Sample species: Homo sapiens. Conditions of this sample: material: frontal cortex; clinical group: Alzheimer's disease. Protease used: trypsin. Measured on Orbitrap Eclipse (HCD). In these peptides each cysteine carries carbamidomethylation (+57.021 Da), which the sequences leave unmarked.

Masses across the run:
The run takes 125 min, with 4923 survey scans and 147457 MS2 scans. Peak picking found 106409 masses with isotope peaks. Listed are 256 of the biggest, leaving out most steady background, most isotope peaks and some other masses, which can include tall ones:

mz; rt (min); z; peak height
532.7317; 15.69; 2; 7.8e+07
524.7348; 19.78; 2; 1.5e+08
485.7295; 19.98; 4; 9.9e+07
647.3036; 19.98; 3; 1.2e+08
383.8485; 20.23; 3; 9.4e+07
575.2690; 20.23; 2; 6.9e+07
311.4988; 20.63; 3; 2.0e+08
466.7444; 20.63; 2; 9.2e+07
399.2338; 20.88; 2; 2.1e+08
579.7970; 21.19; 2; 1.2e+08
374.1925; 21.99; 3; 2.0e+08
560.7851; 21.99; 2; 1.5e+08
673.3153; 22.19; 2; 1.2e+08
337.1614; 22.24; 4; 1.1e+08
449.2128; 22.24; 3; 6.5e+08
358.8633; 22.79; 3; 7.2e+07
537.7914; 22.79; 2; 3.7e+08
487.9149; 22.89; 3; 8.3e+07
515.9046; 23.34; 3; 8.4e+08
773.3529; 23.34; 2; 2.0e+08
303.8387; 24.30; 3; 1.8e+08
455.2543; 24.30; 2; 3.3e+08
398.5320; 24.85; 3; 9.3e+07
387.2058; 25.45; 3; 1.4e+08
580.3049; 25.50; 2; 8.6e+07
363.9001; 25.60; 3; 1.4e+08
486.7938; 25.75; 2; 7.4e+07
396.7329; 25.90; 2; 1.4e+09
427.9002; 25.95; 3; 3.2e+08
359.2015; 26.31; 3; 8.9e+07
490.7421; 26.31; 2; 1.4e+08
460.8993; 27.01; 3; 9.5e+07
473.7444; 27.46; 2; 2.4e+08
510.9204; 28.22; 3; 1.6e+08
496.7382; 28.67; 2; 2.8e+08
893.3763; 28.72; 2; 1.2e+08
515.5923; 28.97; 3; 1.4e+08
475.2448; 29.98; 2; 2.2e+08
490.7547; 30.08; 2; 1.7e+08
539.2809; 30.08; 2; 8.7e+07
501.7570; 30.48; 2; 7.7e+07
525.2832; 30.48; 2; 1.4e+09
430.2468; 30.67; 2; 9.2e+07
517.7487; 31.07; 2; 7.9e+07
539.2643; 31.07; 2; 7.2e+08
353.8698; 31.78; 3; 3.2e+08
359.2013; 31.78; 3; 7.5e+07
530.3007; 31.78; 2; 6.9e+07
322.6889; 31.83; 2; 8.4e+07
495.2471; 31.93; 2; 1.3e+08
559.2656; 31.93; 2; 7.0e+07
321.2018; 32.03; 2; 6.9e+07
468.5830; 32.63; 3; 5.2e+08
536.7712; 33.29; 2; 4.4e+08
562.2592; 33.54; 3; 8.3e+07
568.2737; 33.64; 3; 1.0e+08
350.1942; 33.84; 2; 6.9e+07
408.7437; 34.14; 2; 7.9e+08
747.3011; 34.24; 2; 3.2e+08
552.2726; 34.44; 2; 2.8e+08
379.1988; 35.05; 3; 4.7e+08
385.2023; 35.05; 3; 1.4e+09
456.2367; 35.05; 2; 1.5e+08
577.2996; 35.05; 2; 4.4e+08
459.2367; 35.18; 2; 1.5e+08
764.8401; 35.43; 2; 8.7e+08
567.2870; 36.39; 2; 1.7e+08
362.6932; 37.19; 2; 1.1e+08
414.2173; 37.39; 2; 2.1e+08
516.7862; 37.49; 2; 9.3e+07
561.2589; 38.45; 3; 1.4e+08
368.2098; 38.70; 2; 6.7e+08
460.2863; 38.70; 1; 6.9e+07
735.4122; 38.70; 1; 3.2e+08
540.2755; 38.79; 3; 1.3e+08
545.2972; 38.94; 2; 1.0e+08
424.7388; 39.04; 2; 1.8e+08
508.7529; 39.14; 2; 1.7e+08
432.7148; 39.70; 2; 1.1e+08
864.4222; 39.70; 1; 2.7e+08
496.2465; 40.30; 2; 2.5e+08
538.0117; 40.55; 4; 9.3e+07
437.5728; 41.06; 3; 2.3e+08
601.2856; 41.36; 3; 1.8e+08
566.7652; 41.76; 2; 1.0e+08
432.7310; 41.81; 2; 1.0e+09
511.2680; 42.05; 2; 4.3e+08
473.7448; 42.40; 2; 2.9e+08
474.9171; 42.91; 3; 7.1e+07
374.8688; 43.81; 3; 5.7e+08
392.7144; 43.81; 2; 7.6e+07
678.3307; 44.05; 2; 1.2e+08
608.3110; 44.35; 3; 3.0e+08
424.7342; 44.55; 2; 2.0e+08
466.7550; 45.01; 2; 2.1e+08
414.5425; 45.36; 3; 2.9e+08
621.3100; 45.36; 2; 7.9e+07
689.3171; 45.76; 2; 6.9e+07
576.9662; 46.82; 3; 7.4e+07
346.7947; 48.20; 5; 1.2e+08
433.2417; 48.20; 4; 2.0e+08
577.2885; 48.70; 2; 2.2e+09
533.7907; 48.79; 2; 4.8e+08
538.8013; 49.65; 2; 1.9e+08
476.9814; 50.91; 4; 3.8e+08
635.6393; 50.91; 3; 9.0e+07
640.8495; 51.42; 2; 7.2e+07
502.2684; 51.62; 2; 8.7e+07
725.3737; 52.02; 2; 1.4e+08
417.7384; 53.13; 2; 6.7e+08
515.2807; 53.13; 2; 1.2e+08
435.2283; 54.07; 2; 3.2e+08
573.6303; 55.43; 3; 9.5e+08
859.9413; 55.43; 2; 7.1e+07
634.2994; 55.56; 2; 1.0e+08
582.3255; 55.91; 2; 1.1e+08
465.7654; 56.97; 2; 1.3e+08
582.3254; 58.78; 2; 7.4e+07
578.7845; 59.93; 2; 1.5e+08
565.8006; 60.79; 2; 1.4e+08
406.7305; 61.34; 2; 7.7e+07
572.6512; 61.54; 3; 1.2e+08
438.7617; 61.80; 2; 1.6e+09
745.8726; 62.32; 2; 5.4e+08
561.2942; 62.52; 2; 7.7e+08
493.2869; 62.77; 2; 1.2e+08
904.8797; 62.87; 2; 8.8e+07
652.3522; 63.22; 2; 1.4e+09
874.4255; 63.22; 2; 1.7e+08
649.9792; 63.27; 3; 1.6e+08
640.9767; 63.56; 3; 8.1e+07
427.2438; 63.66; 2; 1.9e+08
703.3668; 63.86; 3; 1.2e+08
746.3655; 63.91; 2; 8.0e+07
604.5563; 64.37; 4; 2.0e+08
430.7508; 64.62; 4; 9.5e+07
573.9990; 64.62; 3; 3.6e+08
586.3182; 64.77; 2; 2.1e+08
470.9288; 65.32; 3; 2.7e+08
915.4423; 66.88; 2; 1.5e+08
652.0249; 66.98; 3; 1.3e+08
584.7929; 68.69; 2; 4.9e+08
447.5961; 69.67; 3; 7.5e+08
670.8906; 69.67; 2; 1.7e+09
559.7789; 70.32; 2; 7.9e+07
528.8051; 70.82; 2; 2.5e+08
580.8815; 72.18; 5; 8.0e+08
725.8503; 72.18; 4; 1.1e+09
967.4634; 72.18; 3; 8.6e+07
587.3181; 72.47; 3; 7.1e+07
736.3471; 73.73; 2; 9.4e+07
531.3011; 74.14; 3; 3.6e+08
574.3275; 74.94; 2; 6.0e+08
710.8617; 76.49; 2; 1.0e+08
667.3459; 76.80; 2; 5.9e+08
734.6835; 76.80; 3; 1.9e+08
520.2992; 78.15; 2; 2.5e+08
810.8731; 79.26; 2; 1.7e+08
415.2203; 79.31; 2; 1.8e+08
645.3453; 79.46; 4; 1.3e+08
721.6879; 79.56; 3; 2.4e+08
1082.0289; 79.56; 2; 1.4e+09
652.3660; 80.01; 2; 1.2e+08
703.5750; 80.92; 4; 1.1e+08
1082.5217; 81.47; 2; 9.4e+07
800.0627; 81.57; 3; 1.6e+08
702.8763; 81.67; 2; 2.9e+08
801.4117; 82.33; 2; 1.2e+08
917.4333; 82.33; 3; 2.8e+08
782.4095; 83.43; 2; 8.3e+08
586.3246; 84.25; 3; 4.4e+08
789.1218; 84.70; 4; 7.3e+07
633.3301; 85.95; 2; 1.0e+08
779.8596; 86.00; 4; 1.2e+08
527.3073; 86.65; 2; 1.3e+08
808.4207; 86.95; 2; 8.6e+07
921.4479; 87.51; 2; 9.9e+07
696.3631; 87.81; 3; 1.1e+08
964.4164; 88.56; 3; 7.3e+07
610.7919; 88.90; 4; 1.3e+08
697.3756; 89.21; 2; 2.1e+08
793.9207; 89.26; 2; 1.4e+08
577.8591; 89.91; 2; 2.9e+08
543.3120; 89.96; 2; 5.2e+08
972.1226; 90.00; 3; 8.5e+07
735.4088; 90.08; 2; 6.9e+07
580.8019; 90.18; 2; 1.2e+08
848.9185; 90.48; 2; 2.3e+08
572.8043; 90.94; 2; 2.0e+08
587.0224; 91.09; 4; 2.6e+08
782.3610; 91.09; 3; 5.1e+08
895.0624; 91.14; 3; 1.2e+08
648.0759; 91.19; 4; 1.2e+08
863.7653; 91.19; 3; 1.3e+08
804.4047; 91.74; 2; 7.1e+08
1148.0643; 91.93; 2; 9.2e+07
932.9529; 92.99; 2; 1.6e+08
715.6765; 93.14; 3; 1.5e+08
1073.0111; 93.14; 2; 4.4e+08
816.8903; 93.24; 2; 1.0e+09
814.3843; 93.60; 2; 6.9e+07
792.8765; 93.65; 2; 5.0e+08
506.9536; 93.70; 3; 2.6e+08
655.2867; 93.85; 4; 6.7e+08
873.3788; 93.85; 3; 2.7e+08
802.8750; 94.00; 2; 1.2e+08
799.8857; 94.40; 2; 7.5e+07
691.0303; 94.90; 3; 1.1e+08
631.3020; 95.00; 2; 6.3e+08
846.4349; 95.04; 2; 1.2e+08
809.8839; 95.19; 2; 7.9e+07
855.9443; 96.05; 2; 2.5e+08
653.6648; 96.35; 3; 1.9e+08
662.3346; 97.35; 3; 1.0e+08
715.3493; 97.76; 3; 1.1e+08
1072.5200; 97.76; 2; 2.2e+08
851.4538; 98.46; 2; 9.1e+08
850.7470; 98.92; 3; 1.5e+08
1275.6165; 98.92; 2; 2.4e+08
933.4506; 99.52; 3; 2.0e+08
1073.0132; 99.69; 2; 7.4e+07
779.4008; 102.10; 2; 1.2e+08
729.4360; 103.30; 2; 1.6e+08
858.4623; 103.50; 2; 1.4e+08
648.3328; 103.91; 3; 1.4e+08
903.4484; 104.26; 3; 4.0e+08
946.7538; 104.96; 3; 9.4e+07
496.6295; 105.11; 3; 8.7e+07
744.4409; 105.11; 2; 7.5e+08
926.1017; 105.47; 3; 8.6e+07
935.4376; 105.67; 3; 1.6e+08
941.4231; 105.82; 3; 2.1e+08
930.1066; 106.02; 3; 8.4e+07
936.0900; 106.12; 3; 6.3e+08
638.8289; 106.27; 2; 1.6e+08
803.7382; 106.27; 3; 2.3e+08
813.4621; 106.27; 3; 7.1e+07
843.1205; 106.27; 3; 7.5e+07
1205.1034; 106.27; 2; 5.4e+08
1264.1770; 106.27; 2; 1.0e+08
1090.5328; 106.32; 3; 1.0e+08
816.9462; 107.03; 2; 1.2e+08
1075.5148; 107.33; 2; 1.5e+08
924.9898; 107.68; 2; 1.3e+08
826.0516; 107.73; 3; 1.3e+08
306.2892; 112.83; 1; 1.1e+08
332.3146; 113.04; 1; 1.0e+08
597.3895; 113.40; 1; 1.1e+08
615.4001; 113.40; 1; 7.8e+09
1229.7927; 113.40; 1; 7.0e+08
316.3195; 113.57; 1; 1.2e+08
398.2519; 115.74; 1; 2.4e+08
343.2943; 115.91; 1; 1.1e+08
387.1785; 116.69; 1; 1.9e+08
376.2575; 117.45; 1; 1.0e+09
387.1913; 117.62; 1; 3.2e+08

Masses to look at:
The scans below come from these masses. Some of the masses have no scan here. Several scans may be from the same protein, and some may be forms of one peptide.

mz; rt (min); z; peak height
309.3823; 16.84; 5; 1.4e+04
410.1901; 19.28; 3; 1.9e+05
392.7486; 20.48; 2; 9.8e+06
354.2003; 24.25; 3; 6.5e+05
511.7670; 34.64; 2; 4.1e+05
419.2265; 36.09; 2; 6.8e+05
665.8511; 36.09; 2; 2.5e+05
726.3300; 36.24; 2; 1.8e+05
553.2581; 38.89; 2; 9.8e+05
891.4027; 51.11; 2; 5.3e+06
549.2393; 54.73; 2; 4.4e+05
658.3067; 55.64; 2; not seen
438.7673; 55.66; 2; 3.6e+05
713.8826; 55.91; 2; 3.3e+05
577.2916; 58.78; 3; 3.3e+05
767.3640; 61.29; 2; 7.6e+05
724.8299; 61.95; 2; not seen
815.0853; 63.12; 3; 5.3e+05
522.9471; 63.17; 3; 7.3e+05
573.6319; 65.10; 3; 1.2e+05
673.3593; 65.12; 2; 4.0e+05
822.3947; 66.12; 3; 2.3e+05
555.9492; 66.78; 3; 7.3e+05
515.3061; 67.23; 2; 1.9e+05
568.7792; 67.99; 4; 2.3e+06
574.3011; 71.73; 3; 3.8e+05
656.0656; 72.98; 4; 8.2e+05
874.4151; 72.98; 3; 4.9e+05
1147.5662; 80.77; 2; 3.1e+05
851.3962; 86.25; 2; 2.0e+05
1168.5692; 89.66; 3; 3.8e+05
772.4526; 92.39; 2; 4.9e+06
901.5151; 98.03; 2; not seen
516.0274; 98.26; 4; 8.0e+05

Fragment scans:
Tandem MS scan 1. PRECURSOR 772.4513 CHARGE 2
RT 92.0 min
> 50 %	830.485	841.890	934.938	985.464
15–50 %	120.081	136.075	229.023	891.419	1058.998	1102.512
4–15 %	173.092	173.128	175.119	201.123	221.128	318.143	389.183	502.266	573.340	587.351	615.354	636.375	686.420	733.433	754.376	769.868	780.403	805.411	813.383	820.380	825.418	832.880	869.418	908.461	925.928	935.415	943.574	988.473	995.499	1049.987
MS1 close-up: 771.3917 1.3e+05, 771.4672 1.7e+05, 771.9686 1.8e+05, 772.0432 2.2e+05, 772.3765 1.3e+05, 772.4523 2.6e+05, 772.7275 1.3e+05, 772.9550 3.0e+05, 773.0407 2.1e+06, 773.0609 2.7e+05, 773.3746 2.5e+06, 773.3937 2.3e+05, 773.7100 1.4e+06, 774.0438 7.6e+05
Candidate sequences: {"VPGSFLLPPPPPVAR": "75%"}
From: Nuclear factor 1 X-type (NFIX, Q14938), if the peptide is right
Peak annotations: 120.081 [imm F], 175.119 [y1], 389.183 [PGSF internal], 502.266 [PGSFL internal], 636.375 [y6], 733.433 [y7], 830.485 [y8], 943.574 [y9]

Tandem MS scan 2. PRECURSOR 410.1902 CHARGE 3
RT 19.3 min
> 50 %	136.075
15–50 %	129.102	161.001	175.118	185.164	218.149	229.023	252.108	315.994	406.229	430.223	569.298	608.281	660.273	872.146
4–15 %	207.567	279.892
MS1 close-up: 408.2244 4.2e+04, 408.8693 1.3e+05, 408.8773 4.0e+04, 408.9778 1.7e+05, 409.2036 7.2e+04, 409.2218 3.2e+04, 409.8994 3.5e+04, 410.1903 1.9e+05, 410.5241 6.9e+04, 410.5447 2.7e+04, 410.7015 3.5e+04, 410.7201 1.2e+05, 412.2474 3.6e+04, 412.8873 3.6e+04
Candidate sequences: {"GGHYSSAYSTAK": "90%"}
From: Isoform 3 of Serine/threonine-protein kinase DCLK2 (DCLK2, Q8N568-3)
Peak annotations: 129.102 [y1-H2O], 136.075 [imm Y], 218.149 [y2], 252.108 [b3], 406.229 [y4], 660.273 [b7]

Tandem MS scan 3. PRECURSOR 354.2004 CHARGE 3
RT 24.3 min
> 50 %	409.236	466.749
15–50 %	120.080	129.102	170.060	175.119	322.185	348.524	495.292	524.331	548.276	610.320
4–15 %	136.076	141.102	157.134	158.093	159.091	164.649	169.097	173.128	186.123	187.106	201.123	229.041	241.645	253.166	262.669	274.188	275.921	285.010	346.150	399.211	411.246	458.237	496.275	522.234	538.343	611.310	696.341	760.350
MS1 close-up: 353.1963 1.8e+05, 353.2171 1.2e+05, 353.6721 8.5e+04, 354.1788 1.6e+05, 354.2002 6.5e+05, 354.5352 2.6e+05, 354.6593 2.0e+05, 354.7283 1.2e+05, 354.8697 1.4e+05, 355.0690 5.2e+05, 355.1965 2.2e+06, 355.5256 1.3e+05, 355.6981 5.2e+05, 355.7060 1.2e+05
Candidate sequences: {"KDIRPEFR": "99%"}
From: Nuclear factor 1 X-type (NFIX, Q14938)
Peak annotations: 120.080 [imm F], 158.093 [y1-NH3], 175.119 [y1], 322.185 [y2], 348.524 [parent-NH3 3+], 409.236 [y6 2+], 458.237 [y7-NH3 2+], 466.749 [y7 2+], 548.276 [y4]

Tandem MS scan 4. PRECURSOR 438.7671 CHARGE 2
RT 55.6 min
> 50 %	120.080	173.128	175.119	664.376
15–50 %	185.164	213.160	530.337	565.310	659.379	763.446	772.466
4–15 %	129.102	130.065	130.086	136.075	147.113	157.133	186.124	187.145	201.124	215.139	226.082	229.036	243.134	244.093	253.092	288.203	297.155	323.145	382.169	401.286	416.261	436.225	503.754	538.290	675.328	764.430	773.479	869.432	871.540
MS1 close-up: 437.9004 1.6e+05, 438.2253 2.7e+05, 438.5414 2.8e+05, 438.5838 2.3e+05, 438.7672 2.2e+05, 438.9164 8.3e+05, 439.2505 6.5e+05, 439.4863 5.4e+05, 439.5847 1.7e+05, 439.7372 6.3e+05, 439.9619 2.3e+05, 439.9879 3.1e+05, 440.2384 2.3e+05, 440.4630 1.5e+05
Candidate sequences: {"LVVNYLR": "90%"}
From: Protein cordon-bleu (COBL, O75128)
Peak annotations: 136.075 [imm Y], 175.119 [y1], 185.164 [a2], 213.160 [b2], 288.203 [y2], 565.310 [y4], 664.376 [y5], 763.446 [y6]
Looks chimeric with: SLENVLEINKR/3 at m/z 438.92, with 201.124 [b2], 530.337 [y4], 659.379 [y5], 772.466 [y6], 871.540 [y7]

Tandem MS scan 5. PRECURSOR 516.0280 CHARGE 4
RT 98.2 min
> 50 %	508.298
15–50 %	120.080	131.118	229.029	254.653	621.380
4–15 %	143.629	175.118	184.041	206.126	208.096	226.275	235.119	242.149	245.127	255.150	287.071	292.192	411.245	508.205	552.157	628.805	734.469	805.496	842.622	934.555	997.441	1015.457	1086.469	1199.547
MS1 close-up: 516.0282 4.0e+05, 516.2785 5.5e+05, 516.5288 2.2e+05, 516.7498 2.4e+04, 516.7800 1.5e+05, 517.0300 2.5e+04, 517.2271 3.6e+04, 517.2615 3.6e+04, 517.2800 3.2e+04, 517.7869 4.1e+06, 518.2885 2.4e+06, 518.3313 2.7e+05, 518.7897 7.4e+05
Candidate sequences: {"LQDEFHPFIEALLPHVR": "99%"}
From: a variant or close relative of Nuclear factor 1 X-type (NFIX, Q14938)
Peak annotations: 120.080 [imm F], 175.118 [y1], 206.126 [y3 2+], 235.119 [HP internal], 242.149 [b2], 245.127 [PF internal], 254.653 [y4 2+], 411.245 [y3], 508.298 [y4], 621.380 [y5], 628.805 [b10 2+], 734.469 [y6], 805.496 [y7], 934.555 [y8], 997.441 [b8-NH3]

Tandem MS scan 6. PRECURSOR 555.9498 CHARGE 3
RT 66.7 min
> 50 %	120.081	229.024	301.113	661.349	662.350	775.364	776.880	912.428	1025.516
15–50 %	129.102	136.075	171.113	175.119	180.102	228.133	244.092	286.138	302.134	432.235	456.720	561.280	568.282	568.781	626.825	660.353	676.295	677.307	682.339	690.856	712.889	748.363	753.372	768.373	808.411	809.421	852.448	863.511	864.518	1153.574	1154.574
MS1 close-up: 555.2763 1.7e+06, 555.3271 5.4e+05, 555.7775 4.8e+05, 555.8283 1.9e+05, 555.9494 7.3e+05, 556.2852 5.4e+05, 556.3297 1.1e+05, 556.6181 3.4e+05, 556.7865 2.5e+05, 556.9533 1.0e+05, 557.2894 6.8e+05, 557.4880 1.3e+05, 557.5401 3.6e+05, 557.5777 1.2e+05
Candidate sequences: {"LGDQVQLHVDEAWR": "99%"}
From: Alanine--tRNA ligase, mitochondrial (AARS2, Q5JTZ9)
Peak annotations: 171.113 [b2], 175.119 [y1], 228.133 [QV internal], 244.092 [DQ internal], 286.138 [b3], 301.113 [GDQ internal], 432.235 [y3], 456.720 [y7 2+], 561.280 [y4], 568.282 [y9-H2O 2+], 568.781 [y9-NH3 2+], 626.825 [y10 2+], 676.295 [y5], 682.339 [y11-NH3 2+], 690.856 [y11 2+], 748.363 [y12 2+], 768.373 [y13-NH3 2+], 775.364 [y6], 776.880 [y13 2+], 912.428 [y7], 1025.516 [y8], 1153.574 [y9], 1154.574 [y9 isotope]

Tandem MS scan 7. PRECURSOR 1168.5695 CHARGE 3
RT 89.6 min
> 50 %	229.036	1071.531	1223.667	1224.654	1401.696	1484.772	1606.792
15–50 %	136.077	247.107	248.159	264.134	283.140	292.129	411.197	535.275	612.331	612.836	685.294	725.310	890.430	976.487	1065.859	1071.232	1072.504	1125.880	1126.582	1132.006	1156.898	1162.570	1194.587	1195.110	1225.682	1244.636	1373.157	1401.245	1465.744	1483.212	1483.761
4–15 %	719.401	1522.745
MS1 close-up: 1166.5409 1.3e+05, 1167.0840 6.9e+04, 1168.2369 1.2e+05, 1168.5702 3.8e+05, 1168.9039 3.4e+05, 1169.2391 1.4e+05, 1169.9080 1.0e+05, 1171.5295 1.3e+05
Candidate sequences: {"QYPANQGQEVEYFVAGTHPYPPGPGVALTADTK selected as M+1": "20%", "QYPANQGQ(deam)EVEYFVAGTHPYPPGPGVALTADTK": "15%"}
The 1 Da shift has two readings: isotope or deamidation.
From: Pleiotropic regulator 1 (PLRG1, O43660), if the peptide is right
Peak annotations, assuming the first: 136.077 [imm Y], 248.159 [y2], 264.134 [a2], 283.140 [PAN internal], 292.129 [b2], 411.197 [PANQ internal], 535.275 [y5], 612.331 [y13 2+], 612.836 [y13 2+ isotope], 685.294 [b6-NH3], 719.401 [y7], 1132.006 [b20-NH3 2+], 1162.570 [parent-NH3 3+], 1194.587 [y23 2+], 1223.667 [y13], 1465.744 [y15-H2O], 1483.761 [y15], 1484.772 [y15 isotope]

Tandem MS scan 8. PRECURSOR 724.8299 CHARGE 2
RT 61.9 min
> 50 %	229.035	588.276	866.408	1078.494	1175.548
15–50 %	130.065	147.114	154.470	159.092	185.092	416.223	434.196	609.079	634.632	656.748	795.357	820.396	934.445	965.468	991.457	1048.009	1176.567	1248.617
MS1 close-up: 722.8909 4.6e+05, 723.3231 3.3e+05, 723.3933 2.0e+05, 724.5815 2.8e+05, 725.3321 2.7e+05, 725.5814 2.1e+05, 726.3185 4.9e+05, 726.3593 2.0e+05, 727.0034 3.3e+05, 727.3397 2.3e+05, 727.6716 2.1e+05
Candidate sequences: {"WSPSGNCLLSGDR": "99%"}
From: Intraflagellar transport protein 140 homolog (IFT140, Q96RY7)
Peak annotations: 159.092 [imm W], 185.092 [SP internal], 434.196 [y4], 588.276 [y11 2+], 820.396 [y7], 934.445 [y8], 991.457 [y9], 1078.494 [y10], 1175.548 [y11]

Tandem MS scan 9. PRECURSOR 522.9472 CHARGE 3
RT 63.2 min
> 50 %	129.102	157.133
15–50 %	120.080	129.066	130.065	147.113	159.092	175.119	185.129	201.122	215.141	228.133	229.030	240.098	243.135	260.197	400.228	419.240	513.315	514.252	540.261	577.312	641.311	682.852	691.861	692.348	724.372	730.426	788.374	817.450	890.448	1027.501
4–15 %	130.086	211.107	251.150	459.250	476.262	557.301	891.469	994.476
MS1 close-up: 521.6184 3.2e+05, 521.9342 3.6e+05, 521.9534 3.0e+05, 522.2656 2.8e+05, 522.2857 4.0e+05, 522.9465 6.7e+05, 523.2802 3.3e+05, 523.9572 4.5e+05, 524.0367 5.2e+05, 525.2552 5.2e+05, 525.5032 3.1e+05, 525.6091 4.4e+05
Candidate sequences: {"ALELLHNCVQELK": "90%"}
From: Trafficking protein particle complex subunit 10 (TRAPPC10, P48553)
Peak annotations: 129.102 [y1-H2O], 130.086 [y1-NH3], 147.113 [y1], 157.133 [a2], 185.129 [b2], 260.197 [y2], 514.252 [y8 2+], 682.852 [y11-H2O 2+], 691.861 [y11 2+], 890.448 [y7], 1027.501 [y8]

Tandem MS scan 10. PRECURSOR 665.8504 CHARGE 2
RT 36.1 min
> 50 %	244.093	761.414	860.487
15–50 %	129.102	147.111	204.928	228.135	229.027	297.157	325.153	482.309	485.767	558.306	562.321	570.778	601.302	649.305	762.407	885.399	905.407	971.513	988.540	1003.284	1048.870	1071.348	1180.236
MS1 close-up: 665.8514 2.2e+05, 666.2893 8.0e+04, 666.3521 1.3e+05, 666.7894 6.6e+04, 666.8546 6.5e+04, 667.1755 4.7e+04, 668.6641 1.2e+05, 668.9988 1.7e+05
Candidate sequences: {"ENVQVAQSNLTK": "99%"}
From: Potassium voltage-gated channel subfamily KQT member 5 (KCNQ5, Q9NR82)
Peak annotations: 129.102 [y1-H2O], 147.111 [y1], 228.135 [VQ internal], 244.093 [b2], 325.153 [b3-H2O], 485.767 [y9-H2O 2+], 562.321 [y5], 761.414 [y7], 860.487 [y8], 971.513 [y9-NH3], 988.540 [y9]

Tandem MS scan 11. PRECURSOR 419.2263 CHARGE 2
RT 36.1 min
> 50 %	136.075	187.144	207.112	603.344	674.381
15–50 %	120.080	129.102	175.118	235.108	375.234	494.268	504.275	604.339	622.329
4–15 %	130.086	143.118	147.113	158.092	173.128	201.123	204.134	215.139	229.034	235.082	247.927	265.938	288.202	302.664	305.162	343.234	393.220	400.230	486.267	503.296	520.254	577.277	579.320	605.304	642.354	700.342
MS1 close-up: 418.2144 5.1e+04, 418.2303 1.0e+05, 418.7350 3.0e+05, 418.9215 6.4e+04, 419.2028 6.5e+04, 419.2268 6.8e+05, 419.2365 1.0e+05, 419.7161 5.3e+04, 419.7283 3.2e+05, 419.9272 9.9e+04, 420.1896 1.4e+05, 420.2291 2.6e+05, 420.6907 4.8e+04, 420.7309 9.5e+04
Candidate sequences: {"YAVESIR": "99%"}
From: Ribosome-releasing factor 2, mitochondrial (GFM2, Q969S9)
Peak annotations: 136.075 [imm Y], 158.092 [y1-NH3], 173.128 [SI-CO internal], 175.118 [y1], 201.123 [SI internal], 207.112 [a2], 235.108 [b2], 288.202 [y2], 375.234 [y3], 486.267 [y4-H2O], 504.275 [y4], 603.344 [y5], 674.381 [y6]

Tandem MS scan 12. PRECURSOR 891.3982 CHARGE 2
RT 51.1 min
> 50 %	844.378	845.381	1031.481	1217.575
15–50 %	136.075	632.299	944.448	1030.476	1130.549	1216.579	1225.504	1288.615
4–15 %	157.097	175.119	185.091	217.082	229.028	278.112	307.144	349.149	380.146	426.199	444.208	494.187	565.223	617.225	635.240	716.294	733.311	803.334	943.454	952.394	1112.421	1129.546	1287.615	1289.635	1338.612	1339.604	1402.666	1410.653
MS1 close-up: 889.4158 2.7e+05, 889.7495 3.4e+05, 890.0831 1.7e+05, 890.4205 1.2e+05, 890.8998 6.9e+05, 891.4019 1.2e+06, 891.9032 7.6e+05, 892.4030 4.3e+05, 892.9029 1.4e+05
Candidate sequences: {"SPSTAILCNTCGNVCK": "90%"}
From: Actin-binding LIM protein 2 (ABLIM2, Q6H8Q1)
Peak annotations: 157.097 [a2], 185.091 [b2], 307.144 [y2], 426.199 [b5-H2O], 444.208 [b5], 944.448 [b9], 952.394 [y8], 1112.421 [y9], 1225.504 [y10], 1338.612 [y11], 1339.604 [y11 isotope]
Looks chimeric with: TDYNASVSVPDSSGPER/2 at m/z 890.90, with 175.119 [y1], 217.082 [b2], 380.146 [b3], 494.187 [b4], 565.223 [b5], 632.299 [y6], 844.378 [y8], 1030.476 [y10], 1129.546 [y11], 1216.579 [y12], 1287.615 [y13]

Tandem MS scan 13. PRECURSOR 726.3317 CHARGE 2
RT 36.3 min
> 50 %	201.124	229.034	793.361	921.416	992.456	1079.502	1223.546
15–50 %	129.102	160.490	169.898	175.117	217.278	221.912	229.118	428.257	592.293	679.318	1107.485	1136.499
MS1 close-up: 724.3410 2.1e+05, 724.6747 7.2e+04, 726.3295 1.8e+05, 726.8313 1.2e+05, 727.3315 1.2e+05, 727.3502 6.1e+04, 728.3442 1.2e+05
Candidate sequences: {"DLSGSAQNSGCLSR": "99%"}
From: Potassium voltage-gated channel subfamily KQT member 5 (KCNQ5, Q9NR82)
Peak annotations: 175.117 [y1], 201.124 [a2], 229.118 [b2], 592.293 [y5], 679.318 [y6], 793.361 [y7], 921.416 [y8], 992.456 [y9], 1079.502 [y10], 1136.499 [y11], 1223.546 [y12]

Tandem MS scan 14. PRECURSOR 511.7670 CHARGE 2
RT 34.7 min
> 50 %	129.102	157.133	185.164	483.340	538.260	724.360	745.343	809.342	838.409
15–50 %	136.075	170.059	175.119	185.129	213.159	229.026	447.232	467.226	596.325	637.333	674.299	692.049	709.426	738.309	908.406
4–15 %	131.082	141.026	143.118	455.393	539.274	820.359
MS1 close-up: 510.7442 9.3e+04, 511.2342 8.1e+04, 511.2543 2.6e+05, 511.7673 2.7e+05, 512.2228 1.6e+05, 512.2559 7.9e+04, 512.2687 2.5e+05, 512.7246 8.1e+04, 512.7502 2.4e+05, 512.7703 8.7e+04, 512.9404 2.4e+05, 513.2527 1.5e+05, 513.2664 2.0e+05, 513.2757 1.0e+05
Candidate sequences: {"ALNSVAYER": "99%"}
From: Protachykinin-1 (TAC1, P20366)
Peak annotations: 136.075 [imm Y], 157.133 [a2], 175.119 [y1], 185.129 [b2], 467.226 [y3], 538.260 [y4], 539.274 [b6-NH3], 637.333 [y5], 724.360 [y6], 838.409 [y7]

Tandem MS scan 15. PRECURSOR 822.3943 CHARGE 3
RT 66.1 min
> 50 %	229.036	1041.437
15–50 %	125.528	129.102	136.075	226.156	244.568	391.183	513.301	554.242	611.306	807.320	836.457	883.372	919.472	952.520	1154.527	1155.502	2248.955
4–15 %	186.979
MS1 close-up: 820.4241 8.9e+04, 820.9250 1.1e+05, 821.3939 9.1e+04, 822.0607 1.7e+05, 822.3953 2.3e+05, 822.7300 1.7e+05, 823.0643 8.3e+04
Candidate sequences: {"SSQPKPVIDADTALGTDDVYDEK selected as M+1": "90%"}
From: Potassium voltage-gated channel subfamily KQT member 5 (KCNQ5, Q9NR82)
Peak annotations: 129.102 [y1-H2O], 136.075 [imm Y], 226.156 [PK internal], 391.183 [y3], 554.242 [y4], 611.306 [b12-H2O 2+], 883.372 [y7], 952.520 [b9], 1041.437 [y9], 1154.527 [y10]

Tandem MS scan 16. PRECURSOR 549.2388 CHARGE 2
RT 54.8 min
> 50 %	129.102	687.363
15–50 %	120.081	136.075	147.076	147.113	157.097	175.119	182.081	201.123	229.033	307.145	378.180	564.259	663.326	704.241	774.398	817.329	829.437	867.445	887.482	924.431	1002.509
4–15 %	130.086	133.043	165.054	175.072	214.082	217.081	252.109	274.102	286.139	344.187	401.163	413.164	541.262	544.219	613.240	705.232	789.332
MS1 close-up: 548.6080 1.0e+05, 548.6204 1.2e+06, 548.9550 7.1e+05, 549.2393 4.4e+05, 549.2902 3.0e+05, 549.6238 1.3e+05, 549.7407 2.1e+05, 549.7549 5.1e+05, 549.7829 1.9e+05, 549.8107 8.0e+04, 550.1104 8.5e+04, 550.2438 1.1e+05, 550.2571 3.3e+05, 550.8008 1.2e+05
Candidate sequences: {"HNYECLVY": "98%"}
From: X-ray repair cross-complementing protein 5 (XRCC5, P13010)
Peak annotations: 133.043 [imm C(cam)], 136.075 [imm Y], 182.081 [y1], 252.109 [b2], 544.219 [b4], 704.241 [b5], 789.332 [a6], 817.329 [b6]

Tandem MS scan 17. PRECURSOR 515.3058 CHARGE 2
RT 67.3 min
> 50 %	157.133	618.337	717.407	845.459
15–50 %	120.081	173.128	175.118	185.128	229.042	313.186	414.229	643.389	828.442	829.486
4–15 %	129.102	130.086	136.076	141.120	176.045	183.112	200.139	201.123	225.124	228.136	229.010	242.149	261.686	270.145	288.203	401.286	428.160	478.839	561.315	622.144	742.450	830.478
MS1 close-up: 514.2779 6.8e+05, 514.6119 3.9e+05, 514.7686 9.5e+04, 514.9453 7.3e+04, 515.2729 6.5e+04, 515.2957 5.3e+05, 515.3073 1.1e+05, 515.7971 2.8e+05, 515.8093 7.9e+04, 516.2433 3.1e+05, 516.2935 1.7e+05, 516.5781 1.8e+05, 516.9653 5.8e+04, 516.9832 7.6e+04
Candidate sequences: {"SLSVQNLIR": "99%"}
From: Potassium voltage-gated channel subfamily KQT member 5 (KCNQ5, Q9NR82)
Peak annotations: 173.128 [a2], 175.118 [y1], 183.112 [b2-H2O], 201.123 [b2], 270.145 [b3-H2O], 288.203 [y2], 401.286 [y3], 643.389 [y5], 742.450 [y6], 829.486 [y7]

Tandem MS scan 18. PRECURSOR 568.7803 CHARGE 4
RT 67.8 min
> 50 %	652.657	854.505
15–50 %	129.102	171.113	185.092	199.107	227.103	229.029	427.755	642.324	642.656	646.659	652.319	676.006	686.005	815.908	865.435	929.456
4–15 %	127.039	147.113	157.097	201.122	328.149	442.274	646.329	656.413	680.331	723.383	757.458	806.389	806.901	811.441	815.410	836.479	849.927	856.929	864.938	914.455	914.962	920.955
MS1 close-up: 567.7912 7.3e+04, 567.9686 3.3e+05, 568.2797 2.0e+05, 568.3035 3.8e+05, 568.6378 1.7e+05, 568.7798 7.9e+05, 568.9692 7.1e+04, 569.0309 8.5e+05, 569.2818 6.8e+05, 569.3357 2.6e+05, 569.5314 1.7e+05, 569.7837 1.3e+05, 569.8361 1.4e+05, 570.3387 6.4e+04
Candidate sequences: unknown

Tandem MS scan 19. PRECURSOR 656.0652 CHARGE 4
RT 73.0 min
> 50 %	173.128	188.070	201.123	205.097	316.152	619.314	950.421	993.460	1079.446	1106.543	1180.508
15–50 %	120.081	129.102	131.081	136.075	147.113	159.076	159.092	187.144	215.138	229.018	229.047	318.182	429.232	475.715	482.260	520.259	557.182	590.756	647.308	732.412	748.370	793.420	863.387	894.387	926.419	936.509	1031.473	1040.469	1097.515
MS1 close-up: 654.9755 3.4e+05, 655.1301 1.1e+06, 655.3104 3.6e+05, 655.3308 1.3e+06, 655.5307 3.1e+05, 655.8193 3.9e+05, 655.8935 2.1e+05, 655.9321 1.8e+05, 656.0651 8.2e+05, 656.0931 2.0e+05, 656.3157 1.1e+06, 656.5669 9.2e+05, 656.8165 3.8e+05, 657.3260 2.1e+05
Candidate sequences: {"LSDLLEVDKDEALTESDEHFSTK": "99%"}
From: Trafficking protein particle complex subunit 10 (TRAPPC10, P48553)
Peak annotations: 120.081 [imm F], 129.102 [y1-H2O], 147.113 [y1], 159.092 [y3-H2O 2+], 173.128 [a2], 187.144 [LT-CO internal], 201.123 [b2], 215.138 [LT internal], 316.152 [b3], 429.232 [b4], 475.715 [y8 2+], 482.260 [y4], 590.756 [y10 2+], 619.314 [y5], 647.308 [y11 2+], 748.370 [y6], 863.387 [y7], 926.419 [y16 2+], 950.421 [y8], 993.460 [b18-NH3 2+], 1031.473 [y18-H2O 2+], 1040.469 [y18 2+], 1079.446 [y9], 1180.508 [y10]

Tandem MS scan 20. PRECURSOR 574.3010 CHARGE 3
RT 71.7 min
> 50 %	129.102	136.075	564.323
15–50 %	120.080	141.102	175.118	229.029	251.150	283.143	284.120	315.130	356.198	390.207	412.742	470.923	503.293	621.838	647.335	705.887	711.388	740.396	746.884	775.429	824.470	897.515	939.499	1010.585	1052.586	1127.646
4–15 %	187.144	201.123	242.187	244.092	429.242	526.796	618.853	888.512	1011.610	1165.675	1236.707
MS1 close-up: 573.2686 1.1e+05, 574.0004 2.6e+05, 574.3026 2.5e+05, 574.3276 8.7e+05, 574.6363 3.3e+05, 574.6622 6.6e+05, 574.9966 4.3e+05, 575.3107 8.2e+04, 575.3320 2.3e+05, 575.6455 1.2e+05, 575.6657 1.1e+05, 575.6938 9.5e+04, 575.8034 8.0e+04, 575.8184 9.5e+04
Candidate sequences: {"FYPADPAALKEEITR": "99%"}
From: FERM domain-containing protein 5 (FRMD5, Q7Z6J6)
Peak annotations: 120.080 [imm F], 136.075 [imm Y], 175.118 [y1], 283.143 [a2], 470.923 [y13 3+], 564.323 [y10 2+], 621.838 [y11 2+], 647.335 [y5], 705.887 [y13 2+], 775.429 [y6], 888.512 [y7], 1127.646 [y10]
Looks chimeric with: KLNQALLDLHALGSAR/3 at m/z 574.00, with 242.187 [b2], 390.207 [y4], 503.293 [y5], 711.388 [y7], 824.470 [y8], 939.499 [y9], 1052.586 [y10], 1165.675 [y11], 1236.707 [y12]

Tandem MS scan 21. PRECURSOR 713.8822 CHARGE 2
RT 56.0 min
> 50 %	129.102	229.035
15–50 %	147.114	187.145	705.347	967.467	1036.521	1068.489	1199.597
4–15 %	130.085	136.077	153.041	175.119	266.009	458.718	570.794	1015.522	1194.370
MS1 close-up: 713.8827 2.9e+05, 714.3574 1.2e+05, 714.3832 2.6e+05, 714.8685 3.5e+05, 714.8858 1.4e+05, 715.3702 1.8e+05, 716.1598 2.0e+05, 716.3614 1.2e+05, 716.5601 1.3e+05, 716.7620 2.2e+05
Candidate sequences: {"KVYSCDLTTLVK": "90%"}
From: N-chimaerin (CHN1, P15882)
Peak annotations: 129.102 [y1-H2O], 130.085 [y1-NH3], 136.077 [imm Y], 147.114 [y1], 967.467 [b8], 1036.521 [y9], 1068.489 [b9], 1199.597 [y10]

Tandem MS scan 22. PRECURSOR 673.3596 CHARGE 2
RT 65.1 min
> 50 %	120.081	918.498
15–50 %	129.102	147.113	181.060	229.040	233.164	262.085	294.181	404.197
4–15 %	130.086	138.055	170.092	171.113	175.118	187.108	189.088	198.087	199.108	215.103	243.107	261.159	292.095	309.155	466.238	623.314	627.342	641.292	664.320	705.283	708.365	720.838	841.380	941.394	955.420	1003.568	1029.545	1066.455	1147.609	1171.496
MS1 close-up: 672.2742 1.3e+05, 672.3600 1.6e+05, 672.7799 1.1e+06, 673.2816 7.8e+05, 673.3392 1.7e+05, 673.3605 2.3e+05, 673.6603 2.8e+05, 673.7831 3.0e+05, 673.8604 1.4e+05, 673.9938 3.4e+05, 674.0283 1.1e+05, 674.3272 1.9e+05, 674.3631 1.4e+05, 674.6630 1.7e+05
Candidate sequences: {"TPTQPLLESGFR": "90%"}
From: Tensin-1 (TNS1, Q9HBL0)
Peak annotations: 120.081 [imm F], 171.113 [a2], 175.118 [y1], 199.108 [b2], 466.238 [y4], 708.365 [y6], 918.498 [y8], 1029.545 [y9-NH3], 1147.609 [y10]

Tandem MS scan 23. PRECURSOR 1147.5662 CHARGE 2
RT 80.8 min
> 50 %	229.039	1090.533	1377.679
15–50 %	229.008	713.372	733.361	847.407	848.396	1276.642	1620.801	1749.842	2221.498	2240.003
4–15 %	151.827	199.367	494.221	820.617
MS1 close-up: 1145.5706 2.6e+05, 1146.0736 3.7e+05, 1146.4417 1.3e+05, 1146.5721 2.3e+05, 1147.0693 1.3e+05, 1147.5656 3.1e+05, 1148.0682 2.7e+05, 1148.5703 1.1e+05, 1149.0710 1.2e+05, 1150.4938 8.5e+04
Candidate sequences: {"SVSSLAEGSVTSVGSVNPAENFR": "90%"}
From: X-ray repair cross-complementing protein 5 (XRCC5, P13010)
Peak annotations: 733.361 [y6], 847.407 [y7], 1090.533 [y10], 1377.679 [y13], 1620.801 [y16], 1749.842 [y17]

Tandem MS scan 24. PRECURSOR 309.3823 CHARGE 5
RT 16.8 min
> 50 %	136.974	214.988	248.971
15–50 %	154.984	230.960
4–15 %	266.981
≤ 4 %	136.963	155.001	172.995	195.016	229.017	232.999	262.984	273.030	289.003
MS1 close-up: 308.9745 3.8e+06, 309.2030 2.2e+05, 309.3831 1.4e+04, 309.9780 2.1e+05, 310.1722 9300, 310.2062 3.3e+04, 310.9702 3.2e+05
Candidate sequences: no confident match

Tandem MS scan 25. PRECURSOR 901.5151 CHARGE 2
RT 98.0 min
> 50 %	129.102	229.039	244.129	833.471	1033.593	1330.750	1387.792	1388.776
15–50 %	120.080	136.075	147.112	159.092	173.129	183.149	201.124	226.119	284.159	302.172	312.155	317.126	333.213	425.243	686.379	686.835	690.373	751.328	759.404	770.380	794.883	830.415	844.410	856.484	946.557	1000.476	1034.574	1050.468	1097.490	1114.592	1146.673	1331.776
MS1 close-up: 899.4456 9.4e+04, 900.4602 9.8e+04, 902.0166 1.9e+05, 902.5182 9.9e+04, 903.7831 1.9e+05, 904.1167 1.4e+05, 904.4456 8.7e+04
Candidate sequences: {"SLTLGPSLSLGSISGVSVK": "99%"}
From: Protein cordon-bleu (COBL, O75128)
Peak annotations: 129.102 [y1-H2O], 147.112 [y1], 173.129 [a2], 201.124 [b2], 226.119 [SGV-H2O internal], 244.129 [SGV internal], 284.159 [b3-H2O], 302.172 [b3], 333.213 [y3], 833.471 [y9], 856.484 [b9], 946.557 [y10], 1033.593 [y11], 1146.673 [y12], 1330.750 [y14], 1387.792 [y15]

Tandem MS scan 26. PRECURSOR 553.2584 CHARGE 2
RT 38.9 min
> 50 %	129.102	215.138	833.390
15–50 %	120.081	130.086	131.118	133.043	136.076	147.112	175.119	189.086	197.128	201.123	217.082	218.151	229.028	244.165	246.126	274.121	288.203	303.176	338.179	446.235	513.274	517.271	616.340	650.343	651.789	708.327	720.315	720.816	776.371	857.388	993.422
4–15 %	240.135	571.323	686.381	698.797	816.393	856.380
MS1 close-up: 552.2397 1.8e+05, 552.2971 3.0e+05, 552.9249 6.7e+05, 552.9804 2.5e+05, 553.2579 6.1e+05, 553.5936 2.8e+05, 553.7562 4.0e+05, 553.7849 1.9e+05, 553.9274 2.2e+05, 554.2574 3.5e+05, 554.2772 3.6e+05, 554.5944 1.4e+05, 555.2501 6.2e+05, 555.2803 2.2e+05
Candidate sequences: no peptide assigned

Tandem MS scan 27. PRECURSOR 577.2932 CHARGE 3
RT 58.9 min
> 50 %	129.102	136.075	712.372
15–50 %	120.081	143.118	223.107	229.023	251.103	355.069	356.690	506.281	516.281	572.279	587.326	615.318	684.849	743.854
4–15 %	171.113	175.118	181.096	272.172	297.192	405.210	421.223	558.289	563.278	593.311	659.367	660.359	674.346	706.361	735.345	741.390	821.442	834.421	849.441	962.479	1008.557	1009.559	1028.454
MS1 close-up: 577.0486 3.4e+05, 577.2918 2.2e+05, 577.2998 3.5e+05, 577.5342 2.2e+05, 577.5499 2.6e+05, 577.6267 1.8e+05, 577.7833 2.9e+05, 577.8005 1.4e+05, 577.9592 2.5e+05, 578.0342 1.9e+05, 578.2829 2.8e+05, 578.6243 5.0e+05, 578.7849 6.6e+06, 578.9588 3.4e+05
Candidate sequences: {"SYLYQLQQEAPHPR": "99%"}
From: N-chimaerin (CHN1, P15882)
Peak annotations: 136.075 [imm Y], 175.118 [y1], 223.107 [a2], 251.103 [b2], 272.172 [y2], 405.210 [LYQ internal], 506.281 [y4], 593.311 [y10-H2O 2+], 706.361 [y6], 834.421 [y7], 962.479 [y8]

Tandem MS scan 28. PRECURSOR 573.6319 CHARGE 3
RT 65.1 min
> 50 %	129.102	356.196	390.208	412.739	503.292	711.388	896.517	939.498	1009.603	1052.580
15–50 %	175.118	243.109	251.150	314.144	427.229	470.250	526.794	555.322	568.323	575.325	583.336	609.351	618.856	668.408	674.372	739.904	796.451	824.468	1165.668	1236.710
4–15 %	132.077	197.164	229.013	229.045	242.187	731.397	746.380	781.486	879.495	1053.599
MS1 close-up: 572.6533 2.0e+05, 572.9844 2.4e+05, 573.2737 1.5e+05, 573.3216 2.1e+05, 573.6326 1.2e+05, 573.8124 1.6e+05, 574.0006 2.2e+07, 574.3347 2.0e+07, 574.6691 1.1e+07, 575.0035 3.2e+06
Candidate sequences: {"VTRPQELDLTHQGQP": "65%"}
From: Ras-associated and pleckstrin homology domains-containing protein 1 (RAPH1, Q70E73), if the peptide is right
Peak annotations: 356.196 [b6 2+], 412.739 [b7 2+], 470.250 [b8 2+], 526.794 [b9 2+], 711.388 [b6], 824.468 [b7], 939.498 [b8], 1052.580 [b9]

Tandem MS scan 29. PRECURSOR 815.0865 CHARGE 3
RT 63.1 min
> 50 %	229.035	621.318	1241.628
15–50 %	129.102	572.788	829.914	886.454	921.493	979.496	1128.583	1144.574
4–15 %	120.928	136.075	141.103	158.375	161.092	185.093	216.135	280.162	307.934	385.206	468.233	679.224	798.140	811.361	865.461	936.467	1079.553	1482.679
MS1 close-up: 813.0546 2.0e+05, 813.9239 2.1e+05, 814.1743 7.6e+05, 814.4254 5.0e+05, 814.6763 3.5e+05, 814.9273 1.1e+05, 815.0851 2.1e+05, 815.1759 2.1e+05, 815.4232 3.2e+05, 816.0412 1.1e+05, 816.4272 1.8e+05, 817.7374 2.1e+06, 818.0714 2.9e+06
Candidate sequences: {"STPSLSVLSDSKPPPSTYQQAPR": "90%"}
From: Actin-binding LIM protein 2 (ABLIM2, Q6H8Q1)
Peak annotations: 136.075 [imm Y], 161.092 [a2], 185.093 [PS internal], 216.135 [SK internal], 385.206 [PSLS internal], 572.788 [y10 2+], 621.318 [y11 2+], 829.914 [y15 2+], 886.454 [y16 2+], 979.496 [y18 2+], 1079.553 [y20 2+], 1144.574 [y10], 1241.628 [y11]

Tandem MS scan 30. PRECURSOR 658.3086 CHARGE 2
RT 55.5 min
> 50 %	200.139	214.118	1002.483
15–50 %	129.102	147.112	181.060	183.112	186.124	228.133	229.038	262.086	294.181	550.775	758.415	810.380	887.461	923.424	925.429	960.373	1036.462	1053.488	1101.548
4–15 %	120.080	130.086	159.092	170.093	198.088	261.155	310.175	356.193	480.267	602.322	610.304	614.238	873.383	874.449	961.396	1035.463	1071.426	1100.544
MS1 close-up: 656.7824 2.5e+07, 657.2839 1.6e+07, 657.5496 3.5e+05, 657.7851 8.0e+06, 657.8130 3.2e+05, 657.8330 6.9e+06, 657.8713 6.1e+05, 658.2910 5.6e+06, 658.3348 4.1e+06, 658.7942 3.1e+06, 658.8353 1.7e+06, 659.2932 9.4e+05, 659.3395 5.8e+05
Candidate sequences: no peptide assigned
Seems to contain ions of: VNVDEVGGEALGR/2 at m/z 657.84, with 214.118 [b2], 602.322 [y6], 758.415 [y8], 887.461 [y9], 1002.483 [y10], 1101.548 [y11]

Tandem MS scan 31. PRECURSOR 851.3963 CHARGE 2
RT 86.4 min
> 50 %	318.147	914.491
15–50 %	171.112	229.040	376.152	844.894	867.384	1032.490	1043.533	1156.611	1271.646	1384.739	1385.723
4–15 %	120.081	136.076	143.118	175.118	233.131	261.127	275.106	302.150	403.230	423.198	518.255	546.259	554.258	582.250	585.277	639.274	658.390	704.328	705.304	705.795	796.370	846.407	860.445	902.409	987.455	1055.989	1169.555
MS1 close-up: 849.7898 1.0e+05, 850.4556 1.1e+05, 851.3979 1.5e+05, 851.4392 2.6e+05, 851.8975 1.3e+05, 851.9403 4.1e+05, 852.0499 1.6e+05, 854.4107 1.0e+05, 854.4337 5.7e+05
Candidate sequences: no reliable match
Seems to contain ions of: AVM(ox)IDLEPTVVDEVR/2 at m/z 851.44, with 171.112 [b2], 175.118 [y1], 318.147 [b3], 403.230 [y3], 518.255 [y4], 546.259 [b5], 914.491 [y8], 1043.533 [y9], 1271.646 [y11], 1384.739 [y12]

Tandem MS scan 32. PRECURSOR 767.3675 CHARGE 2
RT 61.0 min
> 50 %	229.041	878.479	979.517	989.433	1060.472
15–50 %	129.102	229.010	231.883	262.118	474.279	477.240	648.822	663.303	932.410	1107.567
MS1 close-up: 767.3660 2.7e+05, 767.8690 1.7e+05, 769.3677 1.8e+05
Candidate sequences: {"GGFVLAGPGDADGASSR": "90%"}
From: Junctophilin-4 (JPH4, Q96JJ6)
Peak annotations: 262.118 [b3], 474.279 [b5], 477.240 [y5], 663.303 [y7], 932.410 [y10], 989.433 [y11], 1060.472 [y12]

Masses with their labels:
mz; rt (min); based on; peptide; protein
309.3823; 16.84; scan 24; no label; -
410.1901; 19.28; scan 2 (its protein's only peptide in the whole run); GGHYSSAYSTAK; DCLK2 (rests on one peptide)
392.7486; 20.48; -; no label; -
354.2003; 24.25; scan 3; KDIRPEFR; NFIX
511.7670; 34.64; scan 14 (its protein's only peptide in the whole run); ALNSVAYER; TAC1 (rests on one peptide)
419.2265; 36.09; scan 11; YAVESIR; GFM2
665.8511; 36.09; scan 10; ENVQVAQSNLTK; KCNQ5
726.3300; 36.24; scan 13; DLSGSAQNSGCLSR; KCNQ5
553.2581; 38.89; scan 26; no label; -
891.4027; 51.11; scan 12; SPSTAILCNTCGNVCK; ABLIM2
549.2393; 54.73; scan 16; HNYECLVY; XRCC5
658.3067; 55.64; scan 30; no label; -
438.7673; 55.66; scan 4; LVVNYLR; COBL
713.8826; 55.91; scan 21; KVYSCDLTTLVK; CHN1
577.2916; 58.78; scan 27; SYLYQLQQEAPHPR; CHN1
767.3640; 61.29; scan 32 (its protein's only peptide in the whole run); GGFVLAGPGDADGASSR; JPH4 (rests on one peptide)
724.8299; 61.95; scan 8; WSPSGNCLLSGDR; IFT140
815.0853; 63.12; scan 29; STPSLSVLSDSKPPPSTYQQAPR; ABLIM2
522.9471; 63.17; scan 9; ALELLHNCVQELK; TRAPPC10
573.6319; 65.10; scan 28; VTRPQELDLTHQGQP (uncertain); RAPH1, if the peptide is right
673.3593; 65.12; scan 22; TPTQPLLESGFR; TNS1
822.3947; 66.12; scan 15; SSQPKPVIDADTALGTDDVYDEK selected as M+1; KCNQ5
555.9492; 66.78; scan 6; LGDQVQLHVDEAWR; AARS2
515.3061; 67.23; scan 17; SLSVQNLIR; KCNQ5
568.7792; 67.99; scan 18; no label; -
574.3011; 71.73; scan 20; FYPADPAALKEEITR; FRMD5
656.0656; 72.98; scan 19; LSDLLEVDKDEALTESDEHFSTK; TRAPPC10
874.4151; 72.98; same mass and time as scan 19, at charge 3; LSDLLEVDKDEALTESDEHFSTK; TRAPPC10
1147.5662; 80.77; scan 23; SVSSLAEGSVTSVGSVNPAENFR; XRCC5
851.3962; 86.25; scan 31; no label; -
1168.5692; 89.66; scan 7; QYPANQGQEVEYFVAGTHPYPPGPGVALTADTK selected as M+1 (only a guess); PLRG1, if the peptide is right
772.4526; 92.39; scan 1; VPGSFLLPPPPPVAR (uncertain); NFIX, if the peptide is right
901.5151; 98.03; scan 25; SLTLGPSLSLGSISGVSVK; COBL
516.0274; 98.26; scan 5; LQDEFHPFIEALLPHVR; a variant or close relative of NFIX

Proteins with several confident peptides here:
- Scans 3 and 5: 2 peptides of Nuclear factor 1 X-type (NFIX, Q14938) or of its close relatives. Scan 1 may belong here too.
- Scans 4 and 25: 2 peptides of Protein cordon-bleu (COBL, O75128). These scans cover residues 157-163 and 276-294 of its 1261 residues.
- Scans 9 and 19: 2 peptides of Trafficking protein particle complex subunit 10 (TRAPPC10, P48553). These scans cover residues 331-343 and 1089-1111 of its 1259 residues.
- Scans 10, 13, 15 and 17: 4 peptides of Potassium voltage-gated channel subfamily KQT member 5 (KCNQ5, Q9NR82). These scans cover residues 481-503, 665-678, 789-800 and 829-837 of its 932 residues.
- Scans 12 and 29: 2 peptides of Actin-binding LIM protein 2 (ABLIM2, Q6H8Q1). These scans cover residues 17-32 and 396-418 of its 611 residues.
- Scans 16 and 23: 2 peptides of X-ray repair cross-complementing protein 5 (XRCC5, P13010). These scans cover residues 414-421 and 577-599 of its 732 residues.
- Scans 21 and 27: 2 peptides of N-chimaerin (CHN1, P15882). These scans cover residues 18-31 and 264-275 of its 459 residues.